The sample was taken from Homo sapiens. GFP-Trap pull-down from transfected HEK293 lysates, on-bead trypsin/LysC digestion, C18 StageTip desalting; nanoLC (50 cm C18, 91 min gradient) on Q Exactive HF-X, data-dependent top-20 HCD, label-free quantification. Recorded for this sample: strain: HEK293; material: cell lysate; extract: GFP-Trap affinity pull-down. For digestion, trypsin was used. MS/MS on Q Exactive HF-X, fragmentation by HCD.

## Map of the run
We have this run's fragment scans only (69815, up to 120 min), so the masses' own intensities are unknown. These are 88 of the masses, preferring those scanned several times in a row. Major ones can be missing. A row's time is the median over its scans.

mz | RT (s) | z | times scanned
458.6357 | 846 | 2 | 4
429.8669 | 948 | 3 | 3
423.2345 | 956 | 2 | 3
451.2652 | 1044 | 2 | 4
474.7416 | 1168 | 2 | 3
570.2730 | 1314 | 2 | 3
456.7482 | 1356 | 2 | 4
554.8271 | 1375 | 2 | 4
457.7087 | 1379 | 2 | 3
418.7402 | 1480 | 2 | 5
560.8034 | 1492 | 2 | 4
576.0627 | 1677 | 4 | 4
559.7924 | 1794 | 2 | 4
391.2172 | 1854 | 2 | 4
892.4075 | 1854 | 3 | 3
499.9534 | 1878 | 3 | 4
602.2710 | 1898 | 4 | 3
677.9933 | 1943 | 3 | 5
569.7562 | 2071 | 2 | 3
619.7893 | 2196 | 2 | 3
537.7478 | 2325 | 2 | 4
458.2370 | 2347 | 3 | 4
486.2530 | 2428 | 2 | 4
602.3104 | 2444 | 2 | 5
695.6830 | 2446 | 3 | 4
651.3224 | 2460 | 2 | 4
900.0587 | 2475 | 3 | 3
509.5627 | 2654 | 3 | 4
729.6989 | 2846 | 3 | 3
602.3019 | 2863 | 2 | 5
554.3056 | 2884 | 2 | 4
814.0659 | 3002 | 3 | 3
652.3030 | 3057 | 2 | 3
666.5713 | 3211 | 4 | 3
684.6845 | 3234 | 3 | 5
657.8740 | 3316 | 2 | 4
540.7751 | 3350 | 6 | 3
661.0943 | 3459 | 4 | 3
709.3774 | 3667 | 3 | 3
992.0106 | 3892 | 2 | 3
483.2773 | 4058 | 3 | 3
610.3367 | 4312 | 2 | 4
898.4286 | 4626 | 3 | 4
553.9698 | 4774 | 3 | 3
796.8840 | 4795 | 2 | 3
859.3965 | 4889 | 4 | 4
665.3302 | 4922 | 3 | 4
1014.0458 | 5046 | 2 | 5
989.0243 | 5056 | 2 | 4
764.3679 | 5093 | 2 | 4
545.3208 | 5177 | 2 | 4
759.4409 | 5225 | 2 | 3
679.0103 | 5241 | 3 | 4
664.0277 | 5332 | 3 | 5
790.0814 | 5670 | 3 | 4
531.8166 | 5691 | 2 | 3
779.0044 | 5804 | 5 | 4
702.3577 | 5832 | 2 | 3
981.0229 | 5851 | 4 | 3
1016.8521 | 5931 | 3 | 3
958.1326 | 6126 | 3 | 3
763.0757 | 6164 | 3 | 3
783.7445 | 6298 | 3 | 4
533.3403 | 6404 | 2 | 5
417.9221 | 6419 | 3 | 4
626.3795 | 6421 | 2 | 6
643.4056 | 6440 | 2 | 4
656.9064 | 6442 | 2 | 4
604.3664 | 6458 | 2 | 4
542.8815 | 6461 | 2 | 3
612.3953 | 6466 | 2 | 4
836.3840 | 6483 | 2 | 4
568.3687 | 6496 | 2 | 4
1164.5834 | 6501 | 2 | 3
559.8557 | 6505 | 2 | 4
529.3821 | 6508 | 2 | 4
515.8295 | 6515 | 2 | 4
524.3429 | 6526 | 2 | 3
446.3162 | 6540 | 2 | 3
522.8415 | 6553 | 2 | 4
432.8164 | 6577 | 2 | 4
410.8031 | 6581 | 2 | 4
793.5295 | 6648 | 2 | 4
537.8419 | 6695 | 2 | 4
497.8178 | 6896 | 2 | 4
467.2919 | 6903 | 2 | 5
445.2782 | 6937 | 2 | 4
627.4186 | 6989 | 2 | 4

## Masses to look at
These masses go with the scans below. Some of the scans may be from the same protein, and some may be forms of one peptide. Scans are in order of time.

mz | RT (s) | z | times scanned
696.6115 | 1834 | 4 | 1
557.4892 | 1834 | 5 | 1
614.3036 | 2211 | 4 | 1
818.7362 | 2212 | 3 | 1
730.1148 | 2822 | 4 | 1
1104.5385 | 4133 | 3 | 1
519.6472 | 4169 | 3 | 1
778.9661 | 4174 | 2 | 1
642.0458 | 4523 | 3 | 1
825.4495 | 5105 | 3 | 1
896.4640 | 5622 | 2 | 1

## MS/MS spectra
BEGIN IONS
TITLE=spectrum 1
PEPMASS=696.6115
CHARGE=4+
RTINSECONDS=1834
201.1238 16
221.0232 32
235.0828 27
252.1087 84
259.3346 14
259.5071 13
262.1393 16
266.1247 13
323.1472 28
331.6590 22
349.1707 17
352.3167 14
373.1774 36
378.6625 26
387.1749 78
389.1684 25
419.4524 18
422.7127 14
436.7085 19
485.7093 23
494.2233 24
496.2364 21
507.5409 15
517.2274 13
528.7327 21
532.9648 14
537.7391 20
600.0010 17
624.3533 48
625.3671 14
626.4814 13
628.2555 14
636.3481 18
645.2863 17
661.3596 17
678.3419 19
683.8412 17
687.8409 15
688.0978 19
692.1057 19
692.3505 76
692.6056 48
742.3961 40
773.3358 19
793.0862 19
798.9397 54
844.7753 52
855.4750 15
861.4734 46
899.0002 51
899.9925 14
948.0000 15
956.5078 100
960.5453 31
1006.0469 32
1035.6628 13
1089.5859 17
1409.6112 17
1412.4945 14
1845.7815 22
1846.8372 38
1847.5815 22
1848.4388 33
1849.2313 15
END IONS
Explained peaks: 661.3596 is y5; 861.4734 is y7; 960.5453 is y8; 1089.5859 is y9; 678.3419 is y11(2+); 742.3961 is y12(2+); 798.9397 is y13(2+); 532.9648 is y13(3+); 855.4750 is y14(2+); 899.0002 is y15(2+); 956.5078 is y16(2+); 1006.0469 is y17(2+); 844.7753 is y21(3+); 252.1087 is b2; 389.1684 is b3; 517.2274 is b4; 645.2863 is b5; 323.1472 is b5(2+); 773.3358 is b6; 387.1749 is b6(2+); 436.7085 is b7(2+); 494.2233 is b8(2+); 537.7391 is b9(2+); 948.0000 is y16-NH3(2+); 235.0828 is b2-NH3; 628.2555 is b5-NH3; 378.6625 is b6-NH3(2+); 485.7093 is b8-NH3(2+); 528.7327 is b9-H2O(2+); 692.1057 is precursor-H2O(4+); 692.3505 is precursor-NH3(4+); 201.1238 is int. SI; 266.1247 is int. HQ; 692.6056 is precursor-NH3(4+) iso1
Top hit: NHHQQQVDSIIKEHEVSIQRTEK
Confidence in the match: confident, 99%
Alternative assignments: -

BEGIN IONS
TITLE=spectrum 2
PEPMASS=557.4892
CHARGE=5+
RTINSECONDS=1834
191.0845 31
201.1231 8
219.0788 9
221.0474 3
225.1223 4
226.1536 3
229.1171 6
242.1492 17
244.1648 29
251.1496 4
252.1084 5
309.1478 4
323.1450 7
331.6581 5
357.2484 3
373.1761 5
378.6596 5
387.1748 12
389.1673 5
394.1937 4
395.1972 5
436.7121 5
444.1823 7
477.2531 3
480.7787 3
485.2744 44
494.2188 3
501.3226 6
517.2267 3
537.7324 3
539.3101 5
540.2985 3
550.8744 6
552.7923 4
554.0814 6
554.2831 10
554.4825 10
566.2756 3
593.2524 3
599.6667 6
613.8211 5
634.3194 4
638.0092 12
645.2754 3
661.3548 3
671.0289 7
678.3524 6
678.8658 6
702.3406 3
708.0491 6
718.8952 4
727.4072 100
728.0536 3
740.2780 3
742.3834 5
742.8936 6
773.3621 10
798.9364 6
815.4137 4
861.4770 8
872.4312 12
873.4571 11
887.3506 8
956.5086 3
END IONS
The same neutral mass as scan 1, at another charge and at about the same time. Shared peaks include that scan's b8(2+), b9(2+), y5, y7, y11(2+), y12(2+), y13(2+) and y16(2+).
Explained peaks: 661.3548 is y5; 861.4770 is y7; 480.7787 is y8(2+); 613.8211 is y10(2+); 678.3524 is y11(2+); 742.3834 is y12(2+); 798.9364 is y13(2+); 599.6667 is y15(3+); 956.5086 is y16(2+); 638.0092 is y16(3+); 671.0289 is y17(3+); 252.1084 is b2; 389.1673 is b3; 517.2267 is b4; 645.2754 is b5; 323.1450 is b5(2+); 387.1748 is b6(2+); 436.7121 is b7(2+); 494.2188 is b8(2+); 537.7324 is b9(2+); 378.6596 is b6-NH3(2+); 554.0814 is precursor-NH3(5+); 554.2831 is precursor-NH3(5+) iso1; 554.4825 is precursor-NH3(5+) iso2
Top hit: NHHQQQVDSIIKEHEVSIQRTEK
Confidence in the match: confident, 99%
Alternative assignments: -

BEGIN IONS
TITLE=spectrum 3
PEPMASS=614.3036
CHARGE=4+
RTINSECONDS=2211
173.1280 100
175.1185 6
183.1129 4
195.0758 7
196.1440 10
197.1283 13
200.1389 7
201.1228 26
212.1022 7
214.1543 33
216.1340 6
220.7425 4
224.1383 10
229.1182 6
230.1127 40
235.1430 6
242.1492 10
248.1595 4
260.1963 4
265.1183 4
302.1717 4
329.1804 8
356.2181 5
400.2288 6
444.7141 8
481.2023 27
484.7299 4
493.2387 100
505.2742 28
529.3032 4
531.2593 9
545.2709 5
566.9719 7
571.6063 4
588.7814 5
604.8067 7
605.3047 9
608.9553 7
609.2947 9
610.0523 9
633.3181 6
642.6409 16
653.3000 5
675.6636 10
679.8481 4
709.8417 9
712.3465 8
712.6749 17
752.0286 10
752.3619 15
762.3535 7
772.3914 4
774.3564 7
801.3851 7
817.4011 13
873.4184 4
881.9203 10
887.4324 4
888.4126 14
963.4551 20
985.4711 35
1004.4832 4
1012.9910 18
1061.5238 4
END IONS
Explained peaks: 248.1595 is y2; 633.3181 is y5; 762.3535 is y6; 1004.4832 is y8; 1061.5238 is y9; 531.2593 is y9(2+); 588.7814 is y10(2+); 653.3000 is y11(2+); 709.8417 is y12(2+); 817.4011 is y14(2+); 545.2709 is y14(3+); 881.9203 is y15(2+); 963.4551 is y16(2+); 642.6409 is y16(3+); 1012.9910 is y17(2+); 675.6636 is y17(3+); 752.0286 is y19(3+); 201.1228 is b2; 302.1717 is b3; 529.3032 is b5; 873.4184 is y7-NH3; 183.1129 is b2-H2O; 774.3564 is b14-NH3(2+); 173.1280 is a2; 610.0523 is precursor-NH3(4+); 329.1804 is int. TQV; 752.3619 is y19(3+) iso1
Top hit: SLTQVYESKLEDGNKEQEQTK
Confidence in the match: confident, 99%
Alternative assignments: -

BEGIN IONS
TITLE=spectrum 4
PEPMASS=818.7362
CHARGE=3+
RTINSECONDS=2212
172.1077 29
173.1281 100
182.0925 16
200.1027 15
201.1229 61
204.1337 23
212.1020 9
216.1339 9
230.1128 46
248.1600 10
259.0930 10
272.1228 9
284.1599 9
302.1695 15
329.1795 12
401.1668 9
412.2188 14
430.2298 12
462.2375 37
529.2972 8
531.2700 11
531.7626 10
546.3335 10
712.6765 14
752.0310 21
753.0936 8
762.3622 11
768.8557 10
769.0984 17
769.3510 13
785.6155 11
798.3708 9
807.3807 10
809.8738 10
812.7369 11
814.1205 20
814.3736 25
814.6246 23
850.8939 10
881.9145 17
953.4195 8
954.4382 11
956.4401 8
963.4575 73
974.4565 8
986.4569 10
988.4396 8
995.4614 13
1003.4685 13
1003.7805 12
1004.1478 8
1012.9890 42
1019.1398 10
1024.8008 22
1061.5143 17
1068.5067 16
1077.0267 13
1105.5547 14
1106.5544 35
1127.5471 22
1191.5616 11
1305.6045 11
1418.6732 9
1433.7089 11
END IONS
The same neutral mass as scan 3, at another charge and at about the same time. Shared peaks include scan 3's y2, y6, y9, y9(2+), y15(2+), y16(2+), y17(2+) and y19(3+).
Explained peaks: 248.1600 is y2; 762.3622 is y6; 1061.5143 is y9; 531.2700 is y9(2+); 1305.6045 is y11; 1418.6732 is y12; 881.9145 is y15(2+); 963.4575 is y16(2+); 1012.9890 is y17(2+); 1077.0267 is y18(2+); 1127.5471 is y19(2+); 752.0310 is y19(3+); 201.1229 is b2; 302.1695 is b3; 430.2298 is b4; 529.2972 is b5; 1068.5067 is y18-NH3(2+); 284.1599 is b3-H2O; 412.2188 is b4-H2O; 173.1281 is a2; 812.7369 is precursor-H2O(3+); 212.1020 is int. TQ-H2O; 216.1339 is int. SK; 230.1128 is int. TQ; 329.1795 is int. TQV
Top hit: SLTQVYESKLEDGNKEQEQTK
Confidence in the match: confident, 99%
Alternative assignments: -
Looks chimeric with: AAEEEPSTSATVPMSK, charge 2, m/z 817.88; its peaks: 272.1228 is b3; 401.1668 is b4; 462.2375 is y4; 1105.5547 is y11

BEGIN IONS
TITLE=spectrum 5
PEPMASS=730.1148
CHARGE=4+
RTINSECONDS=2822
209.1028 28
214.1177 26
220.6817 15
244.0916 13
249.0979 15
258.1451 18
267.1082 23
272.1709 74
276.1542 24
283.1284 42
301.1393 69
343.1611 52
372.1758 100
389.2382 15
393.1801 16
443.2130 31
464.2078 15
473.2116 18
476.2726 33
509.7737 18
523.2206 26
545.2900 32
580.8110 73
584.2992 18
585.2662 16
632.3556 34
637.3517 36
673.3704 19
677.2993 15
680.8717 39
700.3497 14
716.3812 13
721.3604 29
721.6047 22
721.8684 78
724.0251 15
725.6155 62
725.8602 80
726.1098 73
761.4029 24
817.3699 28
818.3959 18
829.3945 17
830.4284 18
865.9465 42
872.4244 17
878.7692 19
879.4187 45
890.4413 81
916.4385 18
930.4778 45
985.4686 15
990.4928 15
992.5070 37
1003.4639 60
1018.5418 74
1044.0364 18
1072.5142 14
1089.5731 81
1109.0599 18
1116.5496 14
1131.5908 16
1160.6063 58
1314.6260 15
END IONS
Explained peaks: 716.3812 is y13(2+); 830.4284 is y15(2+); 865.9465 is y16(2+); 930.4778 is y17(2+); 1044.0364 is y19(2+); 267.1082 is b2; 473.2116 is b8(2+); 249.0979 is b2-H2O; 343.1611 is b6-NH3(2+); 464.2078 is b8-H2O(2+); 585.2662 is b10-H2O(2+); 985.4686 is b17-NH3(2+); 725.6155 is precursor-H2O(4+); 725.8602 is precursor-NH3(4+); 726.1098 is precursor-NH3(4+) iso1
Top hit: EHQAHVENLEADIKRSEGELQQASAK
Confidence in the match: fairly confident, 90%
Alternative assignments: -
Looks chimeric with: VNEISVEVDSDPR, charge 2, m/z 729.86; its peaks: 214.1177 is b2; 272.1709 is y2; 817.3699 is y7; 916.4385 is y8; 1003.4639 is y9; 1072.5142 is b10; 1116.5496 is y10

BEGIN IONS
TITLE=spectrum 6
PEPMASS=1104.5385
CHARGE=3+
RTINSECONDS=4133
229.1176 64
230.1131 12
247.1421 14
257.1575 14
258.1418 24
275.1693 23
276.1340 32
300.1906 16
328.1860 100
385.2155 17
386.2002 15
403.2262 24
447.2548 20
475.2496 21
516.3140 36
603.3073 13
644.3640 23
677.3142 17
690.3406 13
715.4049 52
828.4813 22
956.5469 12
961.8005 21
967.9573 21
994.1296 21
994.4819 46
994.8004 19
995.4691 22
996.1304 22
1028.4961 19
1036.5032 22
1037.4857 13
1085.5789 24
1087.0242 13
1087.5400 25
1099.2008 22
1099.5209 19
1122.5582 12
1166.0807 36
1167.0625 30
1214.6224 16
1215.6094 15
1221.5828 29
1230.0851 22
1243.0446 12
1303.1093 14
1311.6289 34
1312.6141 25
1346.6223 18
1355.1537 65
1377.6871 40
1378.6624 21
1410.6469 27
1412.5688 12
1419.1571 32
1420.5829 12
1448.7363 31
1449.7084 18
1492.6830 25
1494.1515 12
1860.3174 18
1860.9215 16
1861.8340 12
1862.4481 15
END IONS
Explained peaks: 275.1693 is y2; 403.2262 is y3; 516.3140 is y4; 644.3640 is y5; 715.4049 is y6; 828.4813 is y7; 956.5469 is y8; 1085.5789 is y9; 1214.6224 is y10; 1377.6871 is y11; 1448.7363 is y12; 1036.5032 is y17(2+); 1087.0242 is y18(2+); 1122.5582 is y19(2+); 1166.0807 is y20(2+); 1230.0851 is y21(2+); 1311.6289 is y22(2+); 1355.1537 is y23(2+); 1419.1571 is y24(2+); 1492.6830 is y25(2+); 1028.4961 is y26(3+); 229.1176 is b2; 328.1860 is b3; 475.2496 is b4; 603.3073 is b5; 690.3406 is b6; 967.9573 is b17(2+); 257.1575 is y2-H2O; 258.1418 is y2-NH3; 385.2155 is y3-H2O; 386.2002 is y3-NH3; 1221.5828 is y21-NH3(2+); 1303.1093 is y22-NH3(2+); 1346.6223 is y23-NH3(2+); 1410.6469 is y24-NH3(2+); 300.1906 is a3; 447.2548 is a4; 230.1131 is int. QT; 247.1421 is int. VF; 276.1340 is int. FQ
Top hit: LDVFQSYQSATHEQTKAYEEQLAQLQQK
Confidence in the match: confident, 99%
Alternative assignments: -

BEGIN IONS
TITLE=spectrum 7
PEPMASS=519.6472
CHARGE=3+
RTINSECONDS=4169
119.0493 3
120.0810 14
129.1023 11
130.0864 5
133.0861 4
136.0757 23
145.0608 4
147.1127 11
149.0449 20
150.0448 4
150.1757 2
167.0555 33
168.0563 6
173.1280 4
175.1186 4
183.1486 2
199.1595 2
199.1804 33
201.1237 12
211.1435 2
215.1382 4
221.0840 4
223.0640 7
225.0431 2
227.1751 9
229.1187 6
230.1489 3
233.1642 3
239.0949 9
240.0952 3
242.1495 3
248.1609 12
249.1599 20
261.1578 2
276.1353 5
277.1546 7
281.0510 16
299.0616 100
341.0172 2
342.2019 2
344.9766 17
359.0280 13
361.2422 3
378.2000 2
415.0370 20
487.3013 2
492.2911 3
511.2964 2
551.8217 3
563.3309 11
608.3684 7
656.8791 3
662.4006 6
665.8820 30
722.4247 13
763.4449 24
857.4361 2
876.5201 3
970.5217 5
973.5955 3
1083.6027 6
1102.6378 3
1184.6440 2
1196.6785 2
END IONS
Explained peaks: 147.1127 is y1; 248.1609 is y2; 361.2422 is y3; 973.5955 is y8; 487.3013 is y8(2+); 1102.6378 is y9; 551.8217 is y9(2+); 608.3684 is y10(2+); 665.8820 is y11(2+); 722.4247 is y12(2+); 227.1751 is b2; 342.2019 is b3; 970.5217 is b8; 1083.6027 is b9; 1196.6785 is b10; 129.1023 is y1-H2O; 130.0864 is y1-NH3; 230.1489 is y2-H2O; 656.8791 is y11-H2O(2+); 199.1804 is a2
Top hit: LLDLETERILLTK
Confidence in the match: confident, 99%
Alternative assignments: -
Looks chimeric with: YLTVAAVFR, charge 2, m/z 520.30; its peaks: 175.1186 is y1; 277.1546 is b2; 378.2000 is b3; 492.2911 is y4; 563.3309 is y5; 662.4006 is y6; 763.4449 is y7

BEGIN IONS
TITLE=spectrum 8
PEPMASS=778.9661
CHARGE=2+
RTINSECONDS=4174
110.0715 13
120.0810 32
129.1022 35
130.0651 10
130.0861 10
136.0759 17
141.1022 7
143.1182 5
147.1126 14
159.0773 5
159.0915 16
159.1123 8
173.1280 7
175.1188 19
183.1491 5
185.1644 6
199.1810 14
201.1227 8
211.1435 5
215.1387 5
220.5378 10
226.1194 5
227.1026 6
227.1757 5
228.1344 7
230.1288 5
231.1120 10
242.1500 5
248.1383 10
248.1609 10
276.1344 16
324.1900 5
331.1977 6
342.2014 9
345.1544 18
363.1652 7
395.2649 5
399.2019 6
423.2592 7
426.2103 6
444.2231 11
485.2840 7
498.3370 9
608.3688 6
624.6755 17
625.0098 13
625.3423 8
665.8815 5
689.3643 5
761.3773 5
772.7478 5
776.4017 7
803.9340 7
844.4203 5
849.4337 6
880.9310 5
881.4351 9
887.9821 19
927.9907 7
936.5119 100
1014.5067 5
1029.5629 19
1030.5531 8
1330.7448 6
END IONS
Same neutral mass as scan 7, in a different charge state and at about the same time. Recurring here: scan 7's b2, b3, y1, y2, y10(2+) and y11(2+).
Explained peaks: 147.1126 is y1; 248.1609 is y2; 608.3688 is y10(2+); 1330.7448 is y11; 665.8815 is y11(2+); 227.1757 is b2; 342.2014 is b3; 129.1022 is y1-H2O; 130.0861 is y1-NH3; 324.1900 is b3-H2O; 199.1810 is a2
Top hit: LLDLETERILLTK
Confidence in the match: fairly confident, 90%
Alternative assignments: -

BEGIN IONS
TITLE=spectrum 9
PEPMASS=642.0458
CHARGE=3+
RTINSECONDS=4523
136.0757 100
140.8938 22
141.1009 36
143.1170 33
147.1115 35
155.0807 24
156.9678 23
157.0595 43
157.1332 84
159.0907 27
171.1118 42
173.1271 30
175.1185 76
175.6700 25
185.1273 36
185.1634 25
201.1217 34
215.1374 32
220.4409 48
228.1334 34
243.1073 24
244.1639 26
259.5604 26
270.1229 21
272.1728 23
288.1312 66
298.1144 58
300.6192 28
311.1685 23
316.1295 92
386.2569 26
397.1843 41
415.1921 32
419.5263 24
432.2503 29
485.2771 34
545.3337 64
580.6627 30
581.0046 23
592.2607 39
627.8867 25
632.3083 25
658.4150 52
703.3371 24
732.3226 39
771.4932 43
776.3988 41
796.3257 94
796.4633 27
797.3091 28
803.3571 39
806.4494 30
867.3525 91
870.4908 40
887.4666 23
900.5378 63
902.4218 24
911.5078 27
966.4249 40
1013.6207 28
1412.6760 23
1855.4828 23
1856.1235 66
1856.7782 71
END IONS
Explained peaks: 175.1185 is y1; 432.2503 is y3; 545.3337 is y4; 658.4150 is y5; 771.4932 is y6; 386.2569 is y6(2+); 900.5378 is y7; 1013.6207 is y8; 806.4494 is y13(2+); 870.4908 is y14(2+); 580.6627 is y14(3+); 185.1273 is b2; 157.1332 is a2
Top hit: ALKDQINQLELLLKER
Confidence in the match: confident, 99%
Alternative assignments: -

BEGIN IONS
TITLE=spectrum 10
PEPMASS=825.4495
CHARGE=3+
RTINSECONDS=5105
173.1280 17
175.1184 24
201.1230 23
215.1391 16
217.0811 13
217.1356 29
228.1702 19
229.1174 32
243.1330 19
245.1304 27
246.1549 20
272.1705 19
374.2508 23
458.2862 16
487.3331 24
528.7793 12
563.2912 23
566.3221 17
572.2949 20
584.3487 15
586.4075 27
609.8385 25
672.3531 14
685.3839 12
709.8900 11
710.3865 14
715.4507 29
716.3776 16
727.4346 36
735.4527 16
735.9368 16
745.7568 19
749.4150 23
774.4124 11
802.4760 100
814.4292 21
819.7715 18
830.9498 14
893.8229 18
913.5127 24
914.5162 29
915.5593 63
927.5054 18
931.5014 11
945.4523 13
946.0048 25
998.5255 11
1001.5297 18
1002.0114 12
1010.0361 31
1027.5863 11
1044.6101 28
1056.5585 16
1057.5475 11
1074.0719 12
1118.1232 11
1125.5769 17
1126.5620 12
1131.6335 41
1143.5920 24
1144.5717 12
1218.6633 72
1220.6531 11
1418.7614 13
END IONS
Explained peaks: 175.1184 is y1; 246.1549 is y2; 374.2508 is y3; 487.3331 is y4; 586.4075 is y5; 715.4507 is y6; 802.4760 is y7; 915.5593 is y8; 458.2862 is y8(2+); 1044.6101 is y9; 1131.6335 is y10; 566.3221 is y10(2+); 1218.6633 is y11; 609.8385 is y11(2+); 1418.7614 is y13; 709.8900 is y13(2+); 774.4124 is y14(2+); 830.9498 is y15(2+); 946.0048 is y17(2+); 1010.0361 is y18(2+); 1074.0719 is y19(2+); 749.4150 is y20(3+); 229.1174 is b2; 584.3487 is b5; 685.3839 is b6; 814.4292 is b7; 927.5054 is b8; 1056.5585 is b9; 528.7793 is b9(2+); 1143.5920 is b10; 572.2949 is b10(2+); 672.3531 is b12(2+); 1027.5863 is y9-NH3; 1001.5297 is y18-NH3(2+); 1125.5769 is b10-H2O; 1126.5620 is b10-NH3; 563.2912 is b10-H2O(2+); 201.1230 is a2; 819.7715 is precursor-NH3(3+); 215.1391 is int. EL-CO; 217.0811 is int. ES; 228.1702 is int. VK; 243.1330 is int. EL; 710.3865 is y13(2+) iso1
Top hit: LDVKQTELESLSSELSEVLKAR
Confidence in the match: confident, 99%
Alternative assignments: -

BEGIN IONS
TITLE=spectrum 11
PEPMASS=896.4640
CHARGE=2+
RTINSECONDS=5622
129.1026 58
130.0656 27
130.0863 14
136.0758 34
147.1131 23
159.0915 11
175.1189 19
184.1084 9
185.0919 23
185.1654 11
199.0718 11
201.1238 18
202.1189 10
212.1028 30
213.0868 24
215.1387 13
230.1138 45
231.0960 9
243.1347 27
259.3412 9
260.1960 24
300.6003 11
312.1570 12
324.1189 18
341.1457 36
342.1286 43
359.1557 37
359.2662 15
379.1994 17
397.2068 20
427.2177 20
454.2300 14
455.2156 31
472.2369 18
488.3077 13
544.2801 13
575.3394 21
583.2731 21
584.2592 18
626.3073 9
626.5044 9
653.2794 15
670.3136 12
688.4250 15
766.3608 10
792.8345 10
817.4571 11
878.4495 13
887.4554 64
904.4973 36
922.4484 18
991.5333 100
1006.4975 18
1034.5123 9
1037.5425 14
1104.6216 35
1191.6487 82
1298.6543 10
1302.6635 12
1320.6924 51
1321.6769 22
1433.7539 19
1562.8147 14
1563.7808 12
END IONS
Explained peaks: 147.1131 is y1; 260.1960 is y2; 359.2662 is y3; 488.3077 is y4; 575.3394 is y5; 688.4250 is y6; 817.4571 is y7; 904.4973 is y8; 991.5333 is y9; 1104.6216 is y10; 1191.6487 is y11; 1320.6924 is y12; 1433.7539 is y13; 1562.8147 is y14; 230.1138 is b2; 359.1557 is b3; 472.2369 is b4; 129.1026 is y1-H2O; 130.0863 is y1-NH3; 1302.6635 is y12-H2O; 212.1028 is b2-H2O; 213.0868 is b2-NH3; 341.1457 is b3-H2O; 342.1286 is b3-NH3; 454.2300 is b4-H2O; 455.2156 is b4-NH3; 583.2731 is b5-H2O; 584.2592 is b5-NH3; 670.3136 is b6-H2O; 202.1189 is a2; 887.4554 is precursor-H2O(2+); 201.1238 is int. SL; 215.1387 is int. EL-CO; 231.0960 is int. TE; 243.1347 is int. EL
Top hit: QTELESLSSELSEVLK
Confidence in the match: confident, 99%
Alternative assignments: -

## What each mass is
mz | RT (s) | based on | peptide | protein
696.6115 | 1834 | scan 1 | NHHQQQVDSIIKEHEVSIQRTEK | GOLGA4
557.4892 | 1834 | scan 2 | NHHQQQVDSIIKEHEVSIQRTEK | GOLGA4
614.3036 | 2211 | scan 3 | SLTQVYESKLEDGNKEQEQTK | GOLGA4
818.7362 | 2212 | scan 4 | SLTQVYESKLEDGNKEQEQTK | GOLGA4
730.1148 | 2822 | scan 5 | EHQAHVENLEADIKRSEGELQQASAK | GOLGA4
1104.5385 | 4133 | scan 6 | LDVFQSYQSATHEQTKAYEEQLAQLQQK | GOLGA4
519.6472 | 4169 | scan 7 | LLDLETERILLTK | GOLGA4
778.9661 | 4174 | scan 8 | LLDLETERILLTK | GOLGA4
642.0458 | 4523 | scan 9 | ALKDQINQLELLLKER | GOLGA4
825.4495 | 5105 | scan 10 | LDVKQTELESLSSELSEVLKAR | GOLGA4
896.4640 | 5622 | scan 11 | QTELESLSSELSEVLK | GOLGA4

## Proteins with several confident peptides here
- Scans 1, 2, 3, 4, 5, 6, 7, 8, 9, 10 and 11: 8 peptides of Golgin subfamily A member 4 (GOLGA4, Q13439). These scans cover residues 679-700, 730-768, 774-840 and 883-903 of its 2230 residues.